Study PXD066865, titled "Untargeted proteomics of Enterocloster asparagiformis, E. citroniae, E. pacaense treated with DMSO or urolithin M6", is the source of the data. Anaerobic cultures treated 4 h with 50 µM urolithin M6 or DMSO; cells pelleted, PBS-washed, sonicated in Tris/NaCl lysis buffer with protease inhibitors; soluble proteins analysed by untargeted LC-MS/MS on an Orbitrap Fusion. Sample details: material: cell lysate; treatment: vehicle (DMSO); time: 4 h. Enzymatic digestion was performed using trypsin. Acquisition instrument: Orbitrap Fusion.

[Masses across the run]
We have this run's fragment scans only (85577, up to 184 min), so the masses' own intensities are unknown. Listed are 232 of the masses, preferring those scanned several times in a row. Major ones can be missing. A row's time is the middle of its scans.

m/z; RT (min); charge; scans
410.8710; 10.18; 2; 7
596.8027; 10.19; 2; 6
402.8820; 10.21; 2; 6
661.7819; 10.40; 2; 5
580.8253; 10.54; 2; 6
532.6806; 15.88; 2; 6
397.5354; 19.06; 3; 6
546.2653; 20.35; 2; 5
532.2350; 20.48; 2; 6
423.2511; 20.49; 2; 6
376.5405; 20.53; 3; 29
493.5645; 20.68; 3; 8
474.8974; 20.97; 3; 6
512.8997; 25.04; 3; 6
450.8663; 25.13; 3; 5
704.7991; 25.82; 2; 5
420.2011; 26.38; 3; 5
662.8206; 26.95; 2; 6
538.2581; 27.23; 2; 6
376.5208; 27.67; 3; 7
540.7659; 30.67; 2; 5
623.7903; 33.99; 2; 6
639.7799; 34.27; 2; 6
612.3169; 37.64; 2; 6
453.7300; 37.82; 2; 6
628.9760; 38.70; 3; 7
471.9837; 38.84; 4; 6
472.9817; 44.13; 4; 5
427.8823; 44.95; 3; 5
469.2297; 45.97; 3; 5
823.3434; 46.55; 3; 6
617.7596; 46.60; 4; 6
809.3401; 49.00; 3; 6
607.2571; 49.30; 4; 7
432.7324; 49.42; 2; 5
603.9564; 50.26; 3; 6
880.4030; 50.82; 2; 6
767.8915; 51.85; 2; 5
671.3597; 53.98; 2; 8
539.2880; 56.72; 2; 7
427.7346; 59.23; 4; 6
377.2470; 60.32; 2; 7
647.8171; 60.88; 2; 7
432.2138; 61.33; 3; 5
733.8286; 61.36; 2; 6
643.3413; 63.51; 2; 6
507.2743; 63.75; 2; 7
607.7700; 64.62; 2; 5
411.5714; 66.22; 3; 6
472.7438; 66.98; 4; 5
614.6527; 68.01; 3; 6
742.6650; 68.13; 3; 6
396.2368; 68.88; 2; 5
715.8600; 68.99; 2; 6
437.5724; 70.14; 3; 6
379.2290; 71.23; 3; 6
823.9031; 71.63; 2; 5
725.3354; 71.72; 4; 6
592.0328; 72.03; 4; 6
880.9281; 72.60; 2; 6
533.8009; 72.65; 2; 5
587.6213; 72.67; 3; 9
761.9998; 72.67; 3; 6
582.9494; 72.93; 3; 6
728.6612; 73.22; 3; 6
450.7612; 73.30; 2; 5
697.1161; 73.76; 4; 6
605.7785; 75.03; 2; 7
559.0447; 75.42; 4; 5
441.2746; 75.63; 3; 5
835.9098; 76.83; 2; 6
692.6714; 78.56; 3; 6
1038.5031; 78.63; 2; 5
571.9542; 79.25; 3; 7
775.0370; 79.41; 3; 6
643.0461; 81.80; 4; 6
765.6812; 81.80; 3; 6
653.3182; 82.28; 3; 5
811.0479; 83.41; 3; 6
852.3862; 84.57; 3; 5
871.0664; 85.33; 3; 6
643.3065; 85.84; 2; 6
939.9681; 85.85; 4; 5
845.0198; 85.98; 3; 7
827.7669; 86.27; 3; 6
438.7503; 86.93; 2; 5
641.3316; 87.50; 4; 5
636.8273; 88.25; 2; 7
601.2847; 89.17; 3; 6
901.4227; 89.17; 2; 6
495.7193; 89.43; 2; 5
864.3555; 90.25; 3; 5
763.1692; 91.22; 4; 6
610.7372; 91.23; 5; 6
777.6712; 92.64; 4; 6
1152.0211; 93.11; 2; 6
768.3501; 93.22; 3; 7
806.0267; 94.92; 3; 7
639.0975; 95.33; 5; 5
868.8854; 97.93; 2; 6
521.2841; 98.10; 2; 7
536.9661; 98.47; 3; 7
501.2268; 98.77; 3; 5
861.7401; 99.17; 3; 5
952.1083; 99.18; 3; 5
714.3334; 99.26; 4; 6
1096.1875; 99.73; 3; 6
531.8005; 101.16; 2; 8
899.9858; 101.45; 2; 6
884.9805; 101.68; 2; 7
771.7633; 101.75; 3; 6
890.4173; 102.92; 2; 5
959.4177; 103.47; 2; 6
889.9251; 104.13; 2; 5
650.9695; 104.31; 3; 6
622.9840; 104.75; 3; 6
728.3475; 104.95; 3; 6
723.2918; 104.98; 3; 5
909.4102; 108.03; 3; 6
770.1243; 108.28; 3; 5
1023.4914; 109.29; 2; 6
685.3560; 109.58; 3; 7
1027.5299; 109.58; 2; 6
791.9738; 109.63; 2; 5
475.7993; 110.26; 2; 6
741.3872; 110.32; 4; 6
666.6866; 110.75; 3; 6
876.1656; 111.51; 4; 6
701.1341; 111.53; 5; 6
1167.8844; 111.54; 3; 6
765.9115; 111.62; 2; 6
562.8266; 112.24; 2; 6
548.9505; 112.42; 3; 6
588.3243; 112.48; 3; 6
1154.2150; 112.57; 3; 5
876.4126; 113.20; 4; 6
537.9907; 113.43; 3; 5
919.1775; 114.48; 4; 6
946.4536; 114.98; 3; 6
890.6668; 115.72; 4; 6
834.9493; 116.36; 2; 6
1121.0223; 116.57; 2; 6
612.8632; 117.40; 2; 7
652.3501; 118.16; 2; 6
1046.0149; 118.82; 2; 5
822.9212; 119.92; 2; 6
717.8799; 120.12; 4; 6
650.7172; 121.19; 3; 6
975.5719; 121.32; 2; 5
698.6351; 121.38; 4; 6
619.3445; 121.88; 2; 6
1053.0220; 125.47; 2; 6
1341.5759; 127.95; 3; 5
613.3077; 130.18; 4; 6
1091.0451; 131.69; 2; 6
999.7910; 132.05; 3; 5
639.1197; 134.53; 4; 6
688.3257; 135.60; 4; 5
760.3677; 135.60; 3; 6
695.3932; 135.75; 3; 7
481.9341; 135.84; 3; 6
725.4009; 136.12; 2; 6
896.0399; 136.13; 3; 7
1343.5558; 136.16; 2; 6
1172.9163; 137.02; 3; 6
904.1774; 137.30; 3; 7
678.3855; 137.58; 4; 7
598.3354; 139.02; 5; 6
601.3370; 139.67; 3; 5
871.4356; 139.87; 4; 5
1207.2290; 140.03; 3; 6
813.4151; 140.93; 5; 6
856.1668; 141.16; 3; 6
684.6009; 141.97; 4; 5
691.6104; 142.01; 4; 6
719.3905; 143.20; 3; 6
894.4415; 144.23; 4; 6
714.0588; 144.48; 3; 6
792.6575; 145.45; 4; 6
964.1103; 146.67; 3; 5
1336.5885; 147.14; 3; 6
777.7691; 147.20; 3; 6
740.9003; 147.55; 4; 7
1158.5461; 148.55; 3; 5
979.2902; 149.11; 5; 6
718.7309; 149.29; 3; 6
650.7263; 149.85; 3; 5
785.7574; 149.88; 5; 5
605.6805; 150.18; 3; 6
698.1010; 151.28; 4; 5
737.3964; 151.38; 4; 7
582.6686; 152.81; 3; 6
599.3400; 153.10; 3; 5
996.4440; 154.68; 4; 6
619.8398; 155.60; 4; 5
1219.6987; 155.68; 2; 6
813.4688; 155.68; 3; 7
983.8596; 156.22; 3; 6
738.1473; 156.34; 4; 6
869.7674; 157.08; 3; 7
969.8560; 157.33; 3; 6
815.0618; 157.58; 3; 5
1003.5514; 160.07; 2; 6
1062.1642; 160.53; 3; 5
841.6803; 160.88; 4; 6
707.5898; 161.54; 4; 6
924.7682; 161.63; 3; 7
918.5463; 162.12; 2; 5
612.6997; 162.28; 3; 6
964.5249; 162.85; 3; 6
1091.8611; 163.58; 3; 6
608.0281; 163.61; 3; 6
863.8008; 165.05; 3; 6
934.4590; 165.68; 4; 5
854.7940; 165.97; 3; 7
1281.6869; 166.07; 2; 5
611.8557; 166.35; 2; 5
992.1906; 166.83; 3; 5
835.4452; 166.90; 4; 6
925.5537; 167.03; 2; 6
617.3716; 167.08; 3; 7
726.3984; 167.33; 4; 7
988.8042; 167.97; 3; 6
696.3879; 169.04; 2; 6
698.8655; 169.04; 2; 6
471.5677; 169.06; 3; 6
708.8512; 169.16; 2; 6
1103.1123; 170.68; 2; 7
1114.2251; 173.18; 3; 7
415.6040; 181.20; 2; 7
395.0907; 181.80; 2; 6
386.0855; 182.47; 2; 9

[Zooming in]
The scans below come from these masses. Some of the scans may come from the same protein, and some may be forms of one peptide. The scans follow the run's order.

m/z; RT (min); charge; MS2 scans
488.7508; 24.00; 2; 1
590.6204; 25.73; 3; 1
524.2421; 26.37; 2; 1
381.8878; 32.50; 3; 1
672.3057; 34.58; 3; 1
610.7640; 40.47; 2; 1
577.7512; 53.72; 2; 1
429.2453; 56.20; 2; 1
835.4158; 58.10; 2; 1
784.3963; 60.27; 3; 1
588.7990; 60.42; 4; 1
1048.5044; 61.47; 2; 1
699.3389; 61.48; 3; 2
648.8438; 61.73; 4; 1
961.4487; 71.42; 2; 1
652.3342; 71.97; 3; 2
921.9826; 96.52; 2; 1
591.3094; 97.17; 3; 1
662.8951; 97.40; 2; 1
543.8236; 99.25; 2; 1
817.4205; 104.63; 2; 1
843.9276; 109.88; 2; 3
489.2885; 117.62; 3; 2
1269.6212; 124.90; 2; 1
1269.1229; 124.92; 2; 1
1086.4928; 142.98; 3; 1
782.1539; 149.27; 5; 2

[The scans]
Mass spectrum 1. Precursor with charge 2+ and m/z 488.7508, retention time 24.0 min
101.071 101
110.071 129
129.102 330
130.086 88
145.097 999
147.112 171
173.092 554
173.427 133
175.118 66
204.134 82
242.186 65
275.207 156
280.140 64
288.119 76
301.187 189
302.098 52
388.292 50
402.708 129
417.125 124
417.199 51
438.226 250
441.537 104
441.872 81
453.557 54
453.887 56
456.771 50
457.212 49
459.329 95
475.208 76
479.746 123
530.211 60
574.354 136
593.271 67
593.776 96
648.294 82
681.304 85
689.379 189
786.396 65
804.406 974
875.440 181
Candidate: TADDDALKK - 0.99
Source protein: Chaperone protein DnaJ (dnaJ, C0D4R4, [Clostridium] asparagiforme)
Marked peaks:
101.071 101 n/a
110.071 129 n/a
129.102 330 y1-18
130.086 88 y1-17
145.097 999 a2
147.112 171 y1
173.092 554 b2
173.427 133 n/a
175.118 66 n/a
204.134 82 n/a
242.186 65 int. LK
275.207 156 y2
280.140 64 n/a
288.119 76 b3
301.187 189 n/a
302.098 52 int. ADD
388.292 50 y3
402.708 129 y7^2+
417.125 124 int. ADDD
417.199 51 n/a
438.226 250 y8^2+
441.537 104 n/a
441.872 81 n/a
453.557 54 n/a
453.887 56 n/a
456.771 50 n/a
457.212 49 n/a
459.329 95 y4
475.208 76 n/a
479.746 123 precursor-18^2+
530.211 60 n/a
574.354 136 y5
593.271 67 n/a
593.776 96 n/a
648.294 82 n/a
681.304 85 n/a
689.379 189 y6
786.396 65 y7-18
804.406 974 y7
875.440 181 y8

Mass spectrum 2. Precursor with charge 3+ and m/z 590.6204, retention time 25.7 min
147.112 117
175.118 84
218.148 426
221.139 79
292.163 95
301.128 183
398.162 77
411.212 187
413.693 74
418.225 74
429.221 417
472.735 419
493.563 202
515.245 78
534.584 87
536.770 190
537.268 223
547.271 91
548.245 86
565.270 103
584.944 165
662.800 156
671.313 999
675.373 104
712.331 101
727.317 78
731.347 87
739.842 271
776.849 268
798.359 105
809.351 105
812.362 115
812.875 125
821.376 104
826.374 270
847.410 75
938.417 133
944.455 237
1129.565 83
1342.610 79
Candidate: KYHPDANPGDKEAEAK - 0.99
Source protein: Chaperone protein DnaJ (dnaJ, C0D4R4, [Clostridium] asparagiforme)
Marked peaks:
147.112 117 y1
175.118 84 n/a
218.148 426 y2
221.139 79 n/a
292.163 95 b2
301.128 183 int. YH
398.162 77 int. PDAN
411.212 187 b3-18
413.693 74 b7^2+
418.225 74 y4
429.221 417 b3
472.735 419 y9^2+
493.563 202 y14^3+
515.245 78 n/a
534.584 87 n/a
536.770 190 n/a
537.268 223 n/a
547.271 91 y5
548.245 86 b10^2+
565.270 103 y11^2+
584.944 165 precursor-17^3+
662.800 156 y13-17^2+
671.313 999 y13^2+
675.373 104 y6
712.331 101 b6
727.317 78 n/a
731.347 87 n/a
739.842 271 y14^2+
776.849 268 b14^2+
798.359 105 n/a
809.351 105 b7-17
812.362 115 b15^2+
812.875 125 y15-17^2+
821.376 104 y15^2+
826.374 270 b7
847.410 75 y8
938.417 133 n/a
944.455 237 y9
1129.565 83 y11
1342.610 79 n/a

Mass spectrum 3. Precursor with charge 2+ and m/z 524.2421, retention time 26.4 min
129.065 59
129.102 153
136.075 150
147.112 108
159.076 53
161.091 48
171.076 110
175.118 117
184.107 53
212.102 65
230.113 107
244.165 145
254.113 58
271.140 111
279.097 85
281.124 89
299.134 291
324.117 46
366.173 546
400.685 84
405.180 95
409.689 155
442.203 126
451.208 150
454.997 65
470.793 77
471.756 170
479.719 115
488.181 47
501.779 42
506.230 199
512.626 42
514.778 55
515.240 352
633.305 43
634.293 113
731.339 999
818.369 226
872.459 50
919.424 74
Candidate: AGTSPQTC[+58.0055]PK - 0.90
Source protein: Chaperone protein DnaJ (dnaJ, C0D4R4, [Clostridium] asparagiforme)
Marked peaks:
129.065 59 b2
129.102 153 y1-18
136.075 150 n/a
147.112 108 y1
159.076 53 int. GT
161.091 48 n/a
171.076 110 n/a
175.118 117 n/a
184.107 53 n/a
212.102 65 b3-18
230.113 107 b3
244.165 145 y2
254.113 58 n/a
271.140 111 n/a
279.097 85 n/a
281.124 89 n/a
299.134 291 b4-18
324.117 46 n/a
366.173 546 y6^2+
400.685 84 y7-18^2+
405.180 95 y3
409.689 155 y7^2+
442.203 126 n/a
451.208 150 y8-18^2+
454.997 65 n/a
470.793 77 n/a
471.756 170 n/a
479.719 115 y9-18^2+
488.181 47 int. PQTC[+58.0055]
501.779 42 n/a
506.230 199 y4
512.626 42 n/a
514.778 55 n/a
515.240 352 precursor-18^2+
633.305 43 n/a
634.293 113 y5
731.339 999 y6
818.369 226 y7
872.459 50 n/a
919.424 74 y8

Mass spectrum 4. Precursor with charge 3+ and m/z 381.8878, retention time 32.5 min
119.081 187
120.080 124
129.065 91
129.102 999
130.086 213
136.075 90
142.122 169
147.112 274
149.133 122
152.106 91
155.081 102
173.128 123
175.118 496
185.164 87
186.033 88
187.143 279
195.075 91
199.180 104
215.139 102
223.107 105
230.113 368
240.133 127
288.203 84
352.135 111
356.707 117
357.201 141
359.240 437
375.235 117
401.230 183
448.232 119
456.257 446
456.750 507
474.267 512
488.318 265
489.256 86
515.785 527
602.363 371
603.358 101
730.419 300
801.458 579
Candidate: LTQAQKDALR - 0.99
Source protein: Chaperone protein DnaJ (dnaJ, C0D4R4, [Clostridium] asparagiforme)
Marked peaks:
119.081 187 n/a
120.080 124 n/a
129.065 91 n/a
129.102 999 n/a
130.086 213 n/a
136.075 90 n/a
142.122 169 n/a
147.112 274 n/a
149.133 122 n/a
152.106 91 n/a
155.081 102 n/a
173.128 123 n/a
175.118 496 y1
185.164 87 n/a
186.033 88 n/a
187.143 279 a2
195.075 91 n/a
199.180 104 n/a
215.139 102 b2
223.107 105 n/a
230.113 368 int. TQ
240.133 127 n/a
288.203 84 y2
352.135 111 n/a
356.707 117 y6-18^2+
357.201 141 y6-17^2+
359.240 437 y3
375.235 117 n/a
401.230 183 y7^2+
448.232 119 n/a
456.257 446 y4-18
456.750 507 y8-17^2+
474.267 512 y4
488.318 265 n/a
489.256 86 n/a
515.785 527 y9^2+
602.363 371 y5
603.358 101 n/a
730.419 300 y6
801.458 579 y7

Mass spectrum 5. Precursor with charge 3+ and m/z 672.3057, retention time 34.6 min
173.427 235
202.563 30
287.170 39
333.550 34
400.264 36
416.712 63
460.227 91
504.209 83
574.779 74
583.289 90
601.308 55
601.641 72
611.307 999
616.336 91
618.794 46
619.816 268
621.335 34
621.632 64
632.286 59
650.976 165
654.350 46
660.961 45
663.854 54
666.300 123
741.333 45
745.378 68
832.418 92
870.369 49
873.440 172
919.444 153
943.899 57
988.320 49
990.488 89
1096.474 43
Candidate: KFEEAM(+15.99)DGTASSESEKPR - 0.99
Source protein: Chaperone protein DnaJ (dnaJ, C0D4R4, [Clostridium] asparagiforme)
Marked peaks:
173.427 235 n/a
202.563 30 n/a
287.170 39 n/a
333.550 34 n/a
400.264 36 y3
416.712 63 y7^2+
460.227 91 y8^2+
504.209 83 b9-18^2+
574.779 74 y11^2+
583.289 90 n/a
601.308 55 n/a
601.641 72 n/a
611.307 999 n/a
616.336 91 y5
618.794 46 n/a
619.816 268 n/a
621.335 34 n/a
621.632 64 n/a
632.286 59 y12^2+
650.976 165 n/a
654.350 46 n/a
660.961 45 n/a
663.854 54 n/a
666.300 123 precursor-18^3+
741.333 45 y14^2+
745.378 68 y6
832.418 92 y7
870.369 49 y16^2+
873.440 172 n/a
919.444 153 y8
943.899 57 y17^2+
988.320 49 n/a
990.488 89 y9
1096.474 43 b10

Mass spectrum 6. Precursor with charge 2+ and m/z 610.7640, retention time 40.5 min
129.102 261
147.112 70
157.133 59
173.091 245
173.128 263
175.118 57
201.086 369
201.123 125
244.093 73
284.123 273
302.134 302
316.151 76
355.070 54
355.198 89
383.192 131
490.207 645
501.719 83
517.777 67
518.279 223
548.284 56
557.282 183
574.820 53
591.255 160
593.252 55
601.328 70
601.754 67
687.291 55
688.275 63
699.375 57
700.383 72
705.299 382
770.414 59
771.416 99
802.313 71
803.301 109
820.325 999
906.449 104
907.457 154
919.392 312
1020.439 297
Candidate: AETVDNTPC[+58.0055]GR - 0.90
Source protein: Phosphoesterase (GPL26_10575, A0AA41K6D1, Enterocloster citroniae)
Marked peaks:
129.102 261 n/a
147.112 70 n/a
157.133 59 n/a
173.091 245 a2
173.128 263 int. TV-28
175.118 57 y1
201.086 369 b2
201.123 125 int. TV
244.093 73 n/a
284.123 273 b3-18
302.134 302 b3
316.151 76 int. TVD
355.070 54 n/a
355.198 89 n/a
383.192 131 b4-18
490.207 645 y4
501.719 83 y9-18^2+
517.777 67 n/a
518.279 223 n/a
548.284 56 n/a
557.282 183 n/a
574.820 53 n/a
591.255 160 y5
593.252 55 n/a
601.328 70 n/a
601.754 67 precursor-18^2+
687.291 55 y6-18
688.275 63 y6-17
699.375 57 n/a
700.383 72 n/a
705.299 382 y6
770.414 59 n/a
771.416 99 n/a
802.313 71 y7-18
803.301 109 y7-17
820.325 999 y7
906.449 104 n/a
907.457 154 n/a
919.392 312 y8
1020.439 297 y9

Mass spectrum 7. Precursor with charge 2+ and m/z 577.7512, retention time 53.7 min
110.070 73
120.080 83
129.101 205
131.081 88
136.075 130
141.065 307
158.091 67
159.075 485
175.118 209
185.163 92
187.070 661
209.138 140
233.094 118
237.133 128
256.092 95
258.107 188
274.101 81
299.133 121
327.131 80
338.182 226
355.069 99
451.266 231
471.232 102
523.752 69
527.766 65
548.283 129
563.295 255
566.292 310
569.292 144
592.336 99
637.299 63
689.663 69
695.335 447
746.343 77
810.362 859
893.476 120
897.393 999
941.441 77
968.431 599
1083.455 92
Candidate: ADASDEDIYR - 0.99
Source protein: ABC transporter, ATP-binding protein (CLOSTASPAR_02861, C0D0S4, [Clostridium] asparagiforme)
Marked peaks:
110.070 73 n/a
120.080 83 n/a
129.101 205 n/a
131.081 88 n/a
136.075 130 imm(Y)
141.065 307 n/a
158.091 67 y1-17
159.075 485 a2
175.118 209 y1
185.163 92 n/a
187.070 661 b2
209.138 140 n/a
233.094 118 n/a
237.133 128 n/a
256.092 95 int. DAS-18
258.107 188 b3
274.101 81 int. DAS
299.133 121 n/a
327.131 80 b4-18
338.182 226 y2
355.069 99 n/a
451.266 231 y3
471.232 102 n/a
523.752 69 n/a
527.766 65 n/a
548.283 129 y4-18
563.295 255 n/a
566.292 310 y4
569.292 144 n/a
592.336 99 n/a
637.299 63 n/a
689.663 69 n/a
695.335 447 y5
746.343 77 n/a
810.362 859 y6
893.476 120 n/a
897.393 999 y7
941.441 77 n/a
968.431 599 y8
1083.455 92 y9

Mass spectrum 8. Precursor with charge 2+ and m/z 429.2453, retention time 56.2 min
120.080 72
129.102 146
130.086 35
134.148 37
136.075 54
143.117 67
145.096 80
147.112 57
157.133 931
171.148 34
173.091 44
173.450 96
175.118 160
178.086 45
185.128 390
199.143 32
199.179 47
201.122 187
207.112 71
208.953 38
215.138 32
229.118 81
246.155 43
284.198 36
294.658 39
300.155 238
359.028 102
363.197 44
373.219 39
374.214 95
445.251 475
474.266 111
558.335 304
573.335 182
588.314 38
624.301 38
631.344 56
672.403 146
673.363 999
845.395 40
Candidate: ALDIAQAR - 0.99
Source protein: ABC transporter, ATP-binding protein (CLOSTASPAR_02861, C0D0S4, [Clostridium] asparagiforme)
Marked peaks:
120.080 72 n/a
129.102 146 n/a
130.086 35 n/a
134.148 37 n/a
136.075 54 n/a
143.117 67 n/a
145.096 80 n/a
147.112 57 n/a
157.133 931 a2
171.148 34 n/a
173.091 44 n/a
173.450 96 n/a
175.118 160 y1
178.086 45 n/a
185.128 390 b2
199.143 32 n/a
199.179 47 n/a
201.122 187 int. LD-28
207.112 71 n/a
208.953 38 n/a
215.138 32 n/a
229.118 81 int. LD
246.155 43 y2
284.198 36 n/a
294.658 39 n/a
300.155 238 b3
359.028 102 n/a
363.197 44 n/a
373.219 39 n/a
374.214 95 y3
445.251 475 y4
474.266 111 n/a
558.335 304 y5
573.335 182 n/a
588.314 38 n/a
624.301 38 n/a
631.344 56 n/a
672.403 146 n/a
673.363 999 y6
845.395 40 n/a

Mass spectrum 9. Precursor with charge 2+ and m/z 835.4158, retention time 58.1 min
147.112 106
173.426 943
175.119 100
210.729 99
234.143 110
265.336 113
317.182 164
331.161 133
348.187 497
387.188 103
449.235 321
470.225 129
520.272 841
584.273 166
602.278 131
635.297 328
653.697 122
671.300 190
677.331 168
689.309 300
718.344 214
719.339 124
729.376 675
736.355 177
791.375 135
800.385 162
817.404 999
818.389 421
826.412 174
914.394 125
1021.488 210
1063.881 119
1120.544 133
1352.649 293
Candidate: not identified

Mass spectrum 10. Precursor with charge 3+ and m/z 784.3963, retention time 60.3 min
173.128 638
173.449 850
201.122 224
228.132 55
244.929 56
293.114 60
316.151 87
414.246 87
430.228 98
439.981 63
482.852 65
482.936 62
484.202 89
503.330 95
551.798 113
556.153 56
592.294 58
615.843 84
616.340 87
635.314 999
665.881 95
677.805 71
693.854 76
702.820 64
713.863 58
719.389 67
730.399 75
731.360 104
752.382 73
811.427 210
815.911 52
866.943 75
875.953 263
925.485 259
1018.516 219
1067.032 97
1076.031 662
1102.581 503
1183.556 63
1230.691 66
Candidate: TVDGEVEYEVKPGTQTDTKVR - 0.90
Source protein: Chaperone protein DnaJ (dnaJ, C0D4R4, [Clostridium] asparagiforme)
Marked peaks:
173.128 638 a2
173.449 850 n/a
201.122 224 b2
228.132 55 n/a
244.929 56 n/a
293.114 60 int. EY
316.151 87 b3
414.246 87 n/a
430.228 98 n/a
439.981 63 n/a
482.852 65 n/a
482.936 62 n/a
484.202 89 b5-18
503.330 95 y4
551.798 113 y10^2+
556.153 56 n/a
592.294 58 n/a
615.843 84 y11^2+
616.340 87 y11^2+ M+1
635.314 999 n/a
665.881 95 n/a
677.805 71 n/a
693.854 76 n/a
702.820 64 n/a
713.863 58 n/a
719.389 67 n/a
730.399 75 n/a
731.360 104 n/a
752.382 73 n/a
811.427 210 y14^2+
815.911 52 n/a
866.943 75 y15-18^2+
875.953 263 y15^2+
925.485 259 y16^2+
1018.516 219 y18^2+
1067.032 97 y19-18^2+
1076.031 662 y19^2+
1102.581 503 y10
1183.556 63 n/a
1230.691 66 y11

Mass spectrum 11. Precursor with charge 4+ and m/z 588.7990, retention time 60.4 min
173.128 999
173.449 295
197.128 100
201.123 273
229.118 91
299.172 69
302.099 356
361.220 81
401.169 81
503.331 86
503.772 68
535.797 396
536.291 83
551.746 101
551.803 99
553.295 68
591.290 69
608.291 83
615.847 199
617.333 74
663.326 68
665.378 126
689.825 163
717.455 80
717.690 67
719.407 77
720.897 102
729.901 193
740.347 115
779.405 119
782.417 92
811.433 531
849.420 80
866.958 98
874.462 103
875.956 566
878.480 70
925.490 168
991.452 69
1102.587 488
Candidate: TVDGEVEYEVKPGTQTDTKVR with an M+1 precursor - 0.99
Source protein: Chaperone protein DnaJ (dnaJ, C0D4R4, [Clostridium] asparagiforme)
Marked peaks:
173.128 999 a2
173.449 295 n/a
197.128 100 n/a
201.123 273 b2
229.118 91 int. EV
299.172 69 n/a
302.099 356 int. DGE
361.220 81 n/a
401.169 81 int. VDGE
503.331 86 y4
503.772 68 n/a
535.797 396 n/a
536.291 83 n/a
551.746 101 n/a
551.803 99 y10^2+
553.295 68 n/a
591.290 69 n/a
608.291 83 n/a
615.847 199 y11^2+
617.333 74 y16^3+
663.326 68 n/a
665.378 126 y12^2+
689.825 163 n/a
717.455 80 n/a
717.690 67 y19^3+
719.407 77 y6
720.897 102 y13-18^2+
729.901 193 y13^2+
740.347 115 n/a
779.405 119 n/a
782.417 92 n/a
811.433 531 y14^2+
849.420 80 n/a
866.958 98 y15-18^2+
874.462 103 n/a
875.956 566 y15^2+
878.480 70 n/a
925.490 168 y16^2+
991.452 69 n/a
1102.587 488 y10

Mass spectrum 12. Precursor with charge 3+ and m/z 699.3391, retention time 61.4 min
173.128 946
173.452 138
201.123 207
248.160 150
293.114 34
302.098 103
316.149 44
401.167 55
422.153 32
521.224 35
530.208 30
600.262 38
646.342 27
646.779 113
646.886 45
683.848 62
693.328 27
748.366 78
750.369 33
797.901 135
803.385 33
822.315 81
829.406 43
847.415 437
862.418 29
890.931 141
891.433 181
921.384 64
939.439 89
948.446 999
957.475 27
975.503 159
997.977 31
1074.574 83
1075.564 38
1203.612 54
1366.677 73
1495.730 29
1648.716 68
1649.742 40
Compared with scan 10, the neutral mass is about 255.17 Da lighter. Recurring here: that scan's b2 and b3. Shifted by that mass, divided by the ion's charge: scan 10's y4 to 248.160 (y2 here), y10 to 847.415 (y8 here), y11 to 975.503 (y9 here), y14^2+ to 683.848 (y12^2+ here), y15^2+ to 748.366 (y13^2+ here).
Candidate: TVDGEVEYEVKPGTQTDTK - 0.99
Source protein: Chaperone protein DnaJ (dnaJ, C0D4R4, [Clostridium] asparagiforme)
Marked peaks:
173.128 946 a2
173.452 138 n/a
201.123 207 b2
248.160 150 y2
293.114 34 int. EY
302.098 103 int. DGE
316.149 44 b3
401.167 55 int. VDGE
422.153 32 int. EYE
521.224 35 int. EVEY
530.208 30 n/a
600.262 38 int. PGTQTD
646.342 27 n/a
646.779 113 n/a
646.886 45 n/a
683.848 62 y12^2+
693.328 27 n/a
748.366 78 y13^2+
750.369 33 y7
797.901 135 y14^2+
803.385 33 n/a
822.315 81 n/a
829.406 43 y8-18
847.415 437 y8
862.418 29 y15^2+
890.931 141 y16^2+
891.433 181 y16^2+ M+1
921.384 64 n/a
939.439 89 y17-18^2+
948.446 999 y17^2+
957.475 27 n/a
975.503 159 y9
997.977 31 y18^2+
1074.574 83 y10
1075.564 38 n/a
1203.612 54 y11
1366.677 73 y12
1495.730 29 y13
1648.716 68 n/a
1649.742 40 n/a

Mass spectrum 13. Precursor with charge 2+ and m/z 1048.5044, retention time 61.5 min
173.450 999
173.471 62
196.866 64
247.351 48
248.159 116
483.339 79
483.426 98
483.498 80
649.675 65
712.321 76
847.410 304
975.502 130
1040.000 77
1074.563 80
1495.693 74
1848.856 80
The same neutral mass as scan 12, at another charge and at about the same time. The peaks in common include that scan's y2, y8, y9 and y10.
Candidate: TVDGEVEYEVKPGTQTDTK - 0.60
Source protein: Chaperone protein DnaJ (dnaJ, C0D4R4, [Clostridium] asparagiforme), if the peptide is right
Marked peaks:
173.450 999 n/a
173.471 62 n/a
196.866 64 n/a
247.351 48 n/a
248.159 116 y2
483.339 79 n/a
483.426 98 n/a
483.498 80 n/a
649.675 65 n/a
712.321 76 n/a
847.410 304 y8
975.502 130 y9
1040.000 77 n/a
1074.563 80 y10
1495.693 74 n/a
1848.856 80 b17

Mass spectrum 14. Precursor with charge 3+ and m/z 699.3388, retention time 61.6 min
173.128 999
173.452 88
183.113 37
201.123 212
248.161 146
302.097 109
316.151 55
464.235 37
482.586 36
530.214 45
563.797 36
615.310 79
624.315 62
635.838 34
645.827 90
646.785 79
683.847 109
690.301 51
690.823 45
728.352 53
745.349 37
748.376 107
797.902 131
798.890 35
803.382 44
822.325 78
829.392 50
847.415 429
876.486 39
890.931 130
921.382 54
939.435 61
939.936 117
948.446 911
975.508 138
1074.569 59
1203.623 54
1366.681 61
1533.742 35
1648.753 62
Same precursor as scan 12 and at about the same time. The peaks in common include that scan's y10, y11, y12, y12^2+, y13^2+, y14^2+, y16^2+ and y17^2+.
Candidate: TVDGEVEYEVKPGTQTDTK - 0.99
Source protein: Chaperone protein DnaJ (dnaJ, C0D4R4, [Clostridium] asparagiforme)
Marked peaks:
173.128 999 a2
173.452 88 n/a
183.113 37 b2-18
201.123 212 b2
248.161 146 y2
302.097 109 int. DGE
316.151 55 b3
464.235 37 y4
482.586 36 n/a
530.214 45 n/a
563.797 36 n/a
615.310 79 n/a
624.315 62 n/a
635.838 34 n/a
645.827 90 n/a
646.785 79 n/a
683.847 109 y12^2+
690.301 51 n/a
690.823 45 n/a
728.352 53 n/a
745.349 37 n/a
748.376 107 y13^2+
797.902 131 y14^2+
798.890 35 n/a
803.382 44 n/a
822.325 78 n/a
829.392 50 n/a
847.415 429 y8
876.486 39 n/a
890.931 130 y16^2+
921.382 54 n/a
939.435 61 y17-18^2+
939.936 117 y17-17^2+
948.446 911 y17^2+
975.508 138 y9
1074.569 59 y10
1203.623 54 y11
1366.681 61 y12
1533.742 35 n/a
1648.753 62 n/a

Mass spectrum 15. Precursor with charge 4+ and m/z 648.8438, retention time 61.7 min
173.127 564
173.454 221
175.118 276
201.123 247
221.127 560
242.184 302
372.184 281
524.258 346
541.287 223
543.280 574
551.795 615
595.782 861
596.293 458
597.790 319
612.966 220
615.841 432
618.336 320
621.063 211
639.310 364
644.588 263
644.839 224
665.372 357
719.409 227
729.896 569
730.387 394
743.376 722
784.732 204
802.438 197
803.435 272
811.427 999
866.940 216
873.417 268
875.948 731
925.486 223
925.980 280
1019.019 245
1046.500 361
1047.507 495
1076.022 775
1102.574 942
Relative to scan 10, the neutral mass is about 241.18 Da heavier. The peaks in common include scan 10's y10, y10^2+, y11^2+, y14^2+, y15^2+, y16^2+ and y19^2+.
Candidate: IKTVDGEVEYEVKPGTQTDTKVR - 0.99
Source protein: Chaperone protein DnaJ (dnaJ, C0D4R4, [Clostridium] asparagiforme)
Marked peaks:
173.127 564 int. TV-28
173.454 221 n/a
175.118 276 y1
201.123 247 int. TV
221.127 560 n/a
242.184 302 b2
372.184 281 n/a
524.258 346 n/a
541.287 223 y14^3+
543.280 574 y10-17^2+
551.795 615 y10^2+
595.782 861 n/a
596.293 458 n/a
597.790 319 n/a
612.966 220 n/a
615.841 432 y11^2+
618.336 320 n/a
621.063 211 n/a
639.310 364 n/a
644.588 263 precursor-17^4+
644.839 224 precursor-17^4+ M+1
665.372 357 y12^2+
719.409 227 y6
729.896 569 y13^2+
730.387 394 n/a
743.376 722 n/a
784.732 204 n/a
802.438 197 n/a
803.435 272 n/a
811.427 999 y14^2+
866.940 216 y15-18^2+
873.417 268 n/a
875.948 731 y15^2+
925.486 223 y16^2+
925.980 280 y16^2+ M+1
1019.019 245 n/a
1046.500 361 n/a
1047.507 495 n/a
1076.022 775 y19^2+
1102.574 942 y10

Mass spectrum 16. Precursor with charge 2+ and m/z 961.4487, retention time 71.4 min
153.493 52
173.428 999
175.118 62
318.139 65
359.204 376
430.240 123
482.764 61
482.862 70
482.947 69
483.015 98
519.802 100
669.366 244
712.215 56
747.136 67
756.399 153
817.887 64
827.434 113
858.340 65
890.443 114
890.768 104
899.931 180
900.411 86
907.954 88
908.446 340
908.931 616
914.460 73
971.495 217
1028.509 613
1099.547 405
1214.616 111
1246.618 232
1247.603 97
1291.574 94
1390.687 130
Candidate: SSIEDGSFAGGSASPAAAPSR - 0.99
Source protein: ABC transporter, ATP-binding protein (CLOSTASPAR_02861, C0D0S4, [Clostridium] asparagiforme)
Marked peaks:
153.493 52 n/a
173.428 999 n/a
175.118 62 y1
318.139 65 n/a
359.204 376 y3
430.240 123 y4
482.764 61 n/a
482.862 70 n/a
482.947 69 n/a
483.015 98 n/a
519.802 100 n/a
669.366 244 y7
712.215 56 n/a
747.136 67 n/a
756.399 153 y8
817.887 64 n/a
827.434 113 y9
858.340 65 n/a
890.443 114 n/a
890.768 104 n/a
899.931 180 n/a
900.411 86 n/a
907.954 88 n/a
908.446 340 n/a
908.931 616 y20-18^2+
914.460 73 y10
971.495 217 y11
1028.509 613 y12
1099.547 405 y13
1214.616 111 n/a
1246.618 232 y14
1247.603 97 n/a
1291.574 94 n/a
1390.687 130 n/a

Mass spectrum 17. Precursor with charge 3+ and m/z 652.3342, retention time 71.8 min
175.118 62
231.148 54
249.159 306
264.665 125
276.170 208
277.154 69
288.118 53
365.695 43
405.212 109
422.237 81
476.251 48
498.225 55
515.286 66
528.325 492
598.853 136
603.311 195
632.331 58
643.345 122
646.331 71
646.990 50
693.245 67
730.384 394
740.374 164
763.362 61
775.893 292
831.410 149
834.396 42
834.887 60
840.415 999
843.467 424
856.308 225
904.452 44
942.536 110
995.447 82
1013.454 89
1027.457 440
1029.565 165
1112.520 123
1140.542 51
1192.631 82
Candidate: FKEASEAYSVLSDPQKR - 0.99
Source protein: Chaperone protein DnaJ (dnaJ, C0D4R4, [Clostridium] asparagiforme)
Marked peaks:
175.118 62 y1
231.148 54 n/a
249.159 306 n/a
264.665 125 y4^2+
276.170 208 b2
277.154 69 n/a
288.118 53 int. EAS
365.695 43 y6^2+
405.212 109 b3
422.237 81 y7^2+
476.251 48 b4
498.225 55 b9-18^2+
515.286 66 y9^2+
528.325 492 y4
598.853 136 n/a
603.311 195 y16^3+
632.331 58 y11^2+
643.345 122 y5
646.331 71 precursor-18^3+
646.990 50 n/a
693.245 67 n/a
730.384 394 y6
740.374 164 y13^2+
763.362 61 b7
775.893 292 y14^2+
831.410 149 y15-18^2+
834.396 42 n/a
834.887 60 n/a
840.415 999 y15^2+
843.467 424 y7
856.308 225 n/a
904.452 44 y16^2+
942.536 110 y8
995.447 82 b9-18
1013.454 89 b9
1027.457 440 n/a
1029.565 165 y9
1112.520 123 b10
1140.542 51 n/a
1192.631 82 y10

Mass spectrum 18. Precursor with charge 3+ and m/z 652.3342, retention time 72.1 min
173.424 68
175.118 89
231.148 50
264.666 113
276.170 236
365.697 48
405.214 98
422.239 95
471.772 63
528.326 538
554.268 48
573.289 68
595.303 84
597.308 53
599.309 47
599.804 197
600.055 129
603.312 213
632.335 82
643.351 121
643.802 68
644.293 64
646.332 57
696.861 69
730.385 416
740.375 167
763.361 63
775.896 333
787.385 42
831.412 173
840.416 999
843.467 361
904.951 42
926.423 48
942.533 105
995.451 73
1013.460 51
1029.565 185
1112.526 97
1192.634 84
Same precursor as scan 17 and at about the same time. Recurring here: that scan's y8, y9, y10, y11^2+, y13^2+, y14^2+, y15^2+ and y16^3+.
Candidate: FKEASEAYSVLSDPQKR - 0.99
Source protein: Chaperone protein DnaJ (dnaJ, C0D4R4, [Clostridium] asparagiforme)
Marked peaks:
173.424 68 n/a
175.118 89 y1
231.148 50 n/a
264.666 113 y4^2+
276.170 236 b2
365.697 48 y6^2+
405.214 98 b3
422.239 95 y7^2+
471.772 63 y8^2+
528.326 538 y4
554.268 48 n/a
573.289 68 n/a
595.303 84 n/a
597.308 53 n/a
599.309 47 n/a
599.804 197 n/a
600.055 129 n/a
603.312 213 y16^3+
632.335 82 y11^2+
643.351 121 y5
643.802 68 n/a
644.293 64 n/a
646.332 57 precursor-18^3+
696.861 69 y12^2+
730.385 416 y6
740.375 167 y13^2+
763.361 63 b7
775.896 333 y14^2+
787.385 42 n/a
831.412 173 y15-18^2+
840.416 999 y15^2+
843.467 361 y7
904.951 42 n/a
926.423 48 b8
942.533 105 y8
995.451 73 b9-18
1013.460 51 b9
1029.565 185 y9
1112.526 97 b10
1192.634 84 y10

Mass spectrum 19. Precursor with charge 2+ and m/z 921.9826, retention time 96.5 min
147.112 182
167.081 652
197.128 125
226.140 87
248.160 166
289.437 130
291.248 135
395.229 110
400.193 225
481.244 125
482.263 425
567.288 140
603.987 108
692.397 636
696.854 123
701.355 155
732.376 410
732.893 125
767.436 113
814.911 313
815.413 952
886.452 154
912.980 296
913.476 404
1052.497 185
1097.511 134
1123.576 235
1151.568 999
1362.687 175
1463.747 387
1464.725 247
Candidate: RQDTSIYSTVPISFTK - 0.99
Source protein: Chaperone protein DnaJ (dnaJ, C0D4R4, [Clostridium] asparagiforme)
Marked peaks:
147.112 182 y1
167.081 652 n/a
197.128 125 int. VP
226.140 87 n/a
248.160 166 y2
289.437 130 n/a
291.248 135 n/a
395.229 110 y3
400.193 225 b3
481.244 125 n/a
482.263 425 y4
567.288 140 b10-18^2+
603.987 108 n/a
692.397 636 y6
696.854 123 n/a
701.355 155 b6
732.376 410 n/a
732.893 125 n/a
767.436 113 n/a
814.911 313 n/a
815.413 952 n/a
886.452 154 n/a
912.980 296 precursor-18^2+
913.476 404 precursor-17^2+
1052.497 185 b9
1097.511 134 n/a
1123.576 235 a10
1151.568 999 b10
1362.687 175 n/a
1463.747 387 n/a
1464.725 247 n/a

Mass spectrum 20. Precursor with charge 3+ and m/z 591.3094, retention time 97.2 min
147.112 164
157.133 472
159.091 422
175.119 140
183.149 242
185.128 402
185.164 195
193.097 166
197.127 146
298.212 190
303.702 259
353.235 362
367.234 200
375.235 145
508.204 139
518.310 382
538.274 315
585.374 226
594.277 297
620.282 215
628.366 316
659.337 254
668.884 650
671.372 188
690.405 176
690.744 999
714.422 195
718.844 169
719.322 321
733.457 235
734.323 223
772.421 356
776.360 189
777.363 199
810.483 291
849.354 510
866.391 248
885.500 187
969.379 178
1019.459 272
Candidate: FKVPIPAGIDNGQC[+58.0055]VR - 0.90
Source protein: Chaperone protein DnaJ (dnaJ, C0D4R4, [Clostridium] asparagiforme)
Marked peaks:
147.112 164 n/a
157.133 472 n/a
159.091 422 n/a
175.119 140 y1
183.149 242 n/a
185.128 402 n/a
185.164 195 n/a
193.097 166 n/a
197.127 146 n/a
298.212 190 n/a
303.702 259 n/a
353.235 362 n/a
367.234 200 n/a
375.235 145 b3
508.204 139 n/a
518.310 382 n/a
538.274 315 n/a
585.374 226 b5
594.277 297 y11^2+
620.282 215 y5
628.366 316 n/a
659.337 254 n/a
668.884 650 n/a
671.372 188 n/a
690.405 176 n/a
690.744 999 n/a
714.422 195 n/a
718.844 169 n/a
719.322 321 n/a
733.457 235 n/a
734.323 223 y6
772.421 356 n/a
776.360 189 n/a
777.363 199 n/a
810.483 291 b8
849.354 510 y7
866.391 248 n/a
885.500 187 n/a
969.379 178 n/a
1019.459 272 y9

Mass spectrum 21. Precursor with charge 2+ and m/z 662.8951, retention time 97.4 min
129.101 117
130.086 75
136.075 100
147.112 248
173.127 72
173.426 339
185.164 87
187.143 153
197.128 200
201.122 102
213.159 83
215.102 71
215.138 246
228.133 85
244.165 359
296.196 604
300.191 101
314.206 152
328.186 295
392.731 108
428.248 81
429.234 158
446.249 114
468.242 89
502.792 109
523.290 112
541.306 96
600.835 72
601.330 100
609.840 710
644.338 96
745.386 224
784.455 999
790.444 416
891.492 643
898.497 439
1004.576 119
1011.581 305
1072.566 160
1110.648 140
Candidate: ITVLNPGSVSIPK - 0.99
Source protein: Phosphoesterase (GPL26_10575, A0AA41K6D1, Enterocloster citroniae)
Marked peaks:
129.101 117 y1-18
130.086 75 y1-17
136.075 100 n/a
147.112 248 y1
173.127 72 int. TV-28
173.426 339 n/a
185.164 87 int. VL-28
187.143 153 a2
197.128 200 b2-18
201.122 102 int. TV
213.159 83 int. VL
215.102 71 n/a
215.138 246 b2
228.133 85 int. LN
244.165 359 y2
296.196 604 b3-18
300.191 101 int. VSI
314.206 152 b3
328.186 295 n/a
392.731 108 y8^2+
428.248 81 int. TVLN
429.234 158 n/a
446.249 114 n/a
468.242 89 n/a
502.792 109 n/a
523.290 112 n/a
541.306 96 n/a
600.835 72 n/a
601.330 100 n/a
609.840 710 n/a
644.338 96 n/a
745.386 224 n/a
784.455 999 y8
790.444 416 n/a
891.492 643 n/a
898.497 439 y9
1004.576 119 n/a
1011.581 305 y10
1072.566 160 n/a
1110.648 140 y11

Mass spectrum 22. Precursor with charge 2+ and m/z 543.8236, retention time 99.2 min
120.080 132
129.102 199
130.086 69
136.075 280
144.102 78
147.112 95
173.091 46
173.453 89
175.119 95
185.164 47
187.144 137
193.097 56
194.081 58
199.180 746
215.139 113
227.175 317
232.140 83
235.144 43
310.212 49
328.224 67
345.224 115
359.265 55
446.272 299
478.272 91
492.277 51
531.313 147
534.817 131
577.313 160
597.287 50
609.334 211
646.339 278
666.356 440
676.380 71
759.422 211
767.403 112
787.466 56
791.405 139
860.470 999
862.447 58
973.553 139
Candidate: ILTLDGDLVK - 0.99
Source protein: Phosphoesterase (GPL26_10575, A0AA41K6D1, Enterocloster citroniae)
Marked peaks:
120.080 132 n/a
129.102 199 y1-18
130.086 69 y1-17
136.075 280 n/a
144.102 78 n/a
147.112 95 y1
173.091 46 n/a
173.453 89 n/a
175.119 95 n/a
185.164 47 n/a
187.144 137 int. LT-28
193.097 56 n/a
194.081 58 n/a
199.180 746 a2
215.139 113 int. LT
227.175 317 b2
232.140 83 n/a
235.144 43 n/a
310.212 49 b3-18
328.224 67 b3
345.224 115 n/a
359.265 55 y3
446.272 299 n/a
478.272 91 y9-18^2+
492.277 51 n/a
531.313 147 y5
534.817 131 precursor-18^2+
577.313 160 n/a
597.287 50 n/a
609.334 211 n/a
646.339 278 y6
666.356 440 n/a
676.380 71 n/a
759.422 211 y7
767.403 112 n/a
787.466 56 n/a
791.405 139 n/a
860.470 999 y8
862.447 58 n/a
973.553 139 y9
Probable co-eluting peptide: KWYVVDATGYTLGR [z=3] - y1 175.119, y2 232.140, y3 345.224, y4 446.272, b4 577.313, y5 609.334, y6 666.356, b5 676.380, y7 767.403, b6 791.405, b7 862.447

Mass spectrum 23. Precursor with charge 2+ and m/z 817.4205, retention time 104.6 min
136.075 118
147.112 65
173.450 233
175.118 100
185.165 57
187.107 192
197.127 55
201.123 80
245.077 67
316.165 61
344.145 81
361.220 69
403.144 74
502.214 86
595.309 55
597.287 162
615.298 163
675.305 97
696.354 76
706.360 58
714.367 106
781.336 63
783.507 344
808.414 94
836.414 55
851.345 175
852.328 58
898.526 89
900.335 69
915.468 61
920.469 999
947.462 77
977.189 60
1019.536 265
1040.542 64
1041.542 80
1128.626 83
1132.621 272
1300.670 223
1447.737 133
Candidate: GTDEVLVPIDGEYVK - 0.90
Source protein: Ferredoxin (CLOSTASPAR_05766, C0D917, [Clostridium] asparagiforme)
Marked peaks:
136.075 118 imm(Y)
147.112 65 y1
173.450 233 n/a
175.118 100 n/a
185.165 57 n/a
187.107 192 n/a
197.127 55 int. VP
201.123 80 n/a
245.077 67 int. DE
316.165 61 n/a
344.145 81 int. DEV
361.220 69 n/a
403.144 74 b4
502.214 86 b5
595.309 55 y5
597.287 162 b6-18
615.298 163 b6
675.305 97 n/a
696.354 76 b7-18
706.360 58 n/a
714.367 106 b7
781.336 63 n/a
783.507 344 n/a
808.414 94 precursor-18^2+
836.414 55 n/a
851.345 175 n/a
852.328 58 n/a
898.526 89 n/a
900.335 69 n/a
915.468 61 n/a
920.469 999 y8
947.462 77 n/a
977.189 60 n/a
1019.536 265 y9
1040.542 64 n/a
1041.542 80 n/a
1128.626 83 n/a
1132.621 272 y10
1300.670 223 n/a
1447.737 133 n/a

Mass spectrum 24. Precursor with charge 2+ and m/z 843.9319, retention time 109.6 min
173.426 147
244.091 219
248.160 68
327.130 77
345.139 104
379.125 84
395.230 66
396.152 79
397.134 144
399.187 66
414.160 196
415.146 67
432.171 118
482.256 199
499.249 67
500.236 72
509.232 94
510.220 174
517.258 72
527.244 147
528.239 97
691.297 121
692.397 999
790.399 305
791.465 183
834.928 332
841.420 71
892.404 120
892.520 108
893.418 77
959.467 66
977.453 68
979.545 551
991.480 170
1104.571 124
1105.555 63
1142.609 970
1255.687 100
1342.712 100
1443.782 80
Compared with scan 19, the neutral mass is about 156.10 Da lighter. Recurring here: scan 19's y2, y3, y4 and y6. Shifted by that mass: scan 19's b3 to 244.091 (b2 here).
Candidate: QDTSIYSTVPISFTK - 0.99
Source protein: Chaperone protein DnaJ (dnaJ, C0D4R4, [Clostridium] asparagiforme)
Marked peaks:
173.426 147 n/a
244.091 219 b2
248.160 68 y2
327.130 77 b3-18
345.139 104 b3
379.125 84 n/a
395.230 66 y3
396.152 79 n/a
397.134 144 n/a
399.187 66 n/a
414.160 196 b4-18
415.146 67 b4-17
432.171 118 b4
482.256 199 y4
499.249 67 n/a
500.236 72 n/a
509.232 94 n/a
510.220 174 n/a
517.258 72 n/a
527.244 147 b5-18
528.239 97 b5-17
691.297 121 b6-17
692.397 999 y6
790.399 305 n/a
791.465 183 y7
834.928 332 precursor-18^2+
841.420 71 n/a
892.404 120 n/a
892.520 108 y8
893.418 77 n/a
959.467 66 n/a
977.453 68 b9-18
979.545 551 y9
991.480 170 n/a
1104.571 124 n/a
1105.555 63 n/a
1142.609 970 y10
1255.687 100 y11
1342.712 100 y12
1443.782 80 y13

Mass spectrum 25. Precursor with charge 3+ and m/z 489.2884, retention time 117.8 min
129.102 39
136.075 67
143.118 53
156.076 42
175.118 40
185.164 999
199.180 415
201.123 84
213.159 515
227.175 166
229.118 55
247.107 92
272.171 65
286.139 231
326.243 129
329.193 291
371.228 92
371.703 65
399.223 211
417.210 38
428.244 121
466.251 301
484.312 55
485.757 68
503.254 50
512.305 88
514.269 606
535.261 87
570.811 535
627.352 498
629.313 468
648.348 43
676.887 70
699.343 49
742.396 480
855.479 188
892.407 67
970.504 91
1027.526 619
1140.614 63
Candidate: LVLLGDILYHGPR - 0.99
Source protein: Phosphoesterase (GPL26_10575, A0AA41K6D1, Enterocloster citroniae)
Marked peaks:
129.102 39 n/a
136.075 67 imm(Y)
143.118 53 n/a
156.076 42 n/a
175.118 40 y1
185.164 999 a2
199.180 415 int. LL-28
201.123 84 int. DI-28
213.159 515 b2
227.175 166 int. LL
229.118 55 int. DI
247.107 92 n/a
272.171 65 y2
286.139 231 int. LGD
326.243 129 b3
329.193 291 y3
371.228 92 n/a
371.703 65 y6^2+
399.223 211 int. LLGD
417.210 38 n/a
428.244 121 y7^2+
466.251 301 y4
484.312 55 n/a
485.757 68 y8^2+
503.254 50 n/a
512.305 88 n/a
514.269 606 y9^2+
535.261 87 n/a
570.811 535 y10^2+
627.352 498 y11^2+
629.313 468 y5
648.348 43 n/a
676.887 70 y12^2+
699.343 49 n/a
742.396 480 y6
855.479 188 y7
892.407 67 n/a
970.504 91 y8
1027.526 619 y9
1140.614 63 y10

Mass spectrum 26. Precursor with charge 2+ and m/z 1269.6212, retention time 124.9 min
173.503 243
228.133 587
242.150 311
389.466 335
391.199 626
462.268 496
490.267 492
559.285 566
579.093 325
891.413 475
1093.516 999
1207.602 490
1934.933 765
Candidate: GVAYVNPDIETTAITTGDWADTVK with an M+1 precursor - 0.55 / GVAYVN(+0.98)PDIETTAITTGDWADTVK - 0.05
Source protein: Basic membrane protein (CLOSTASPAR_04520, C0D5H4, [Clostridium] asparagiforme), if the peptide is right
Marked peaks, assuming the first:
173.503 243 n/a
228.133 587 b3
242.150 311 n/a
389.466 335 n/a
391.199 626 b4
462.268 496 a5
490.267 492 b5
559.285 566 n/a
579.093 325 n/a
891.413 475 y8
1093.516 999 y10
1207.602 490 n/a
1934.933 765 n/a

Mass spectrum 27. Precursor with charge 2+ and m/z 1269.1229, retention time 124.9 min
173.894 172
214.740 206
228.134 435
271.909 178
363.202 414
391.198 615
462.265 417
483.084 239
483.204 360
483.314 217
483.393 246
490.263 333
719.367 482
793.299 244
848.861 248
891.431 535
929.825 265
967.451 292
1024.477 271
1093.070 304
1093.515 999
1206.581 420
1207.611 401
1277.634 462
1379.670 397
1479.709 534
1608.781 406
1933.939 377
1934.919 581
Candidate: GVAYVNPDIETTAITTGDWADTVK - 0.90
Source protein: Basic membrane protein (CLOSTASPAR_04520, C0D5H4, [Clostridium] asparagiforme)
Marked peaks:
173.894 172 n/a
214.740 206 n/a
228.134 435 b3
271.909 178 n/a
363.202 414 a4
391.198 615 b4
462.265 417 n/a
483.084 239 n/a
483.204 360 n/a
483.314 217 n/a
483.393 246 n/a
490.263 333 b5
719.367 482 y6
793.299 244 n/a
848.861 248 n/a
891.431 535 y8
929.825 265 n/a
967.451 292 n/a
1024.477 271 y19^2+
1093.070 304 n/a
1093.515 999 y10
1206.581 420 y11
1207.611 401 n/a
1277.634 462 y12
1379.670 397 n/a
1479.709 534 y14
1608.781 406 y15
1933.939 377 y18
1934.919 581 n/a

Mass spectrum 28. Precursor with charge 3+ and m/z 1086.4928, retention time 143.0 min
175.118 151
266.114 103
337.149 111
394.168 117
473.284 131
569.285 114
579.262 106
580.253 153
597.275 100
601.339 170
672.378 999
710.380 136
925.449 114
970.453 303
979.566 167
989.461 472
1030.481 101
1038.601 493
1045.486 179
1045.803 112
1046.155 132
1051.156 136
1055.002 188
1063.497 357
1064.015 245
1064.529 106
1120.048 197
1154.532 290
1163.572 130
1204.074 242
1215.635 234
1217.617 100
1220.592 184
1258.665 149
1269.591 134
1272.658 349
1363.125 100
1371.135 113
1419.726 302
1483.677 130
Candidate: unknown

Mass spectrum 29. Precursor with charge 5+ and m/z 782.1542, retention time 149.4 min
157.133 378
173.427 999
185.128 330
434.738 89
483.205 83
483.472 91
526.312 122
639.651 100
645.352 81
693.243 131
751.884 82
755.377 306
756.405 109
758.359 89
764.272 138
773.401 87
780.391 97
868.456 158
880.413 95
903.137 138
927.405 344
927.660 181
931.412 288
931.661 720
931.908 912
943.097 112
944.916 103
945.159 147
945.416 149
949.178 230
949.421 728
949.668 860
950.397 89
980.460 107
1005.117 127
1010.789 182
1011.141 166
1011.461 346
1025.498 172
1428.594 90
Candidate: no confident match

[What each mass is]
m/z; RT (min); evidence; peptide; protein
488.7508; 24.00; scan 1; TADDDALKK; dnaJ
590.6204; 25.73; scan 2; KYHPDANPGDKEAEAK; dnaJ
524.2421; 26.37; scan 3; AGTSPQTC[+58.0055]PK; dnaJ
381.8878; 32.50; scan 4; LTQAQKDALR; dnaJ
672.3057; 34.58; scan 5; KFEEAM(+15.99)DGTASSESEKPR; dnaJ
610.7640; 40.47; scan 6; AETVDNTPC[+58.0055]GR; Phosphoesterase (A0AA41K6D1)
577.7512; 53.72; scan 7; ADASDEDIYR; ABC transporter, ATP-binding protein (C0D0S4)
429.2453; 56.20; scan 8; ALDIAQAR; ABC transporter, ATP-binding protein (C0D0S4)
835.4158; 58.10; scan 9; unknown; -
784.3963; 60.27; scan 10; TVDGEVEYEVKPGTQTDTKVR; dnaJ
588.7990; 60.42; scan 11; TVDGEVEYEVKPGTQTDTKVR with an M+1 precursor; dnaJ
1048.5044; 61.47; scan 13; TVDGEVEYEVKPGTQTDTK (uncertain); dnaJ, if the peptide is right
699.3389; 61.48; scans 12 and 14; TVDGEVEYEVKPGTQTDTK; dnaJ
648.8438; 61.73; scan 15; IKTVDGEVEYEVKPGTQTDTKVR; dnaJ
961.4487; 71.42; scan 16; SSIEDGSFAGGSASPAAAPSR; ABC transporter, ATP-binding protein (C0D0S4)
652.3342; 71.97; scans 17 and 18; FKEASEAYSVLSDPQKR; dnaJ
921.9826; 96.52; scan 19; RQDTSIYSTVPISFTK; dnaJ
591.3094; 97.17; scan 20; FKVPIPAGIDNGQC[+58.0055]VR; dnaJ
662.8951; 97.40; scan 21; ITVLNPGSVSIPK; Phosphoesterase (A0AA41K6D1)
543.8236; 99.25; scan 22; ILTLDGDLVK; Phosphoesterase (A0AA41K6D1)
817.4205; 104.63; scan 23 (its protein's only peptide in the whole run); GTDEVLVPIDGEYVK; Ferredoxin (C0D917) (rests on one peptide)
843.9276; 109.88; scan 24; QDTSIYSTVPISFTK; dnaJ
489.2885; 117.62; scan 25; LVLLGDILYHGPR; Phosphoesterase (A0AA41K6D1)
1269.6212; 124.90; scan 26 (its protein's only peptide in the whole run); GVAYVNPDIETTAITTGDWADTVK with an M+1 precursor (uncertain); Basic membrane protein (C0D5H4), if the peptide is right (rests on one peptide)
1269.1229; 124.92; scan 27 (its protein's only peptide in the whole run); GVAYVNPDIETTAITTGDWADTVK; Basic membrane protein (C0D5H4) (rests on one peptide)
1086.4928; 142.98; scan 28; unknown; -
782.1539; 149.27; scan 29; unknown; -

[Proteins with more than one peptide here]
- Scans 1, 2, 3, 4, 5, 10, 11, 12, 14, 15, 17, 18, 19, 20 and 24: 12 peptides of Chaperone protein DnaJ (dnaJ, C0D4R4, [Clostridium] asparagiforme). These scans cover residues 17-25, 33-65, 163-172, 225-240, 271-286, 295-317 and 347-374 of its 380 residues. Scan 13 may belong here too.
- Scans 6, 21, 22 and 25: 4 peptides of Phosphoesterase (GPL26_10575, A0AA41K6D1, Enterocloster citroniae). These scans cover residues 31-43, 132-155 and 172-181 of its 185 residues.
- Scans 7, 8 and 16: 3 peptides of ABC transporter, ATP-binding protein (CLOSTASPAR_02861, C0D0S4, [Clostridium] asparagiforme). These scans cover residues 4-24 and 128-145 of its 275 residues.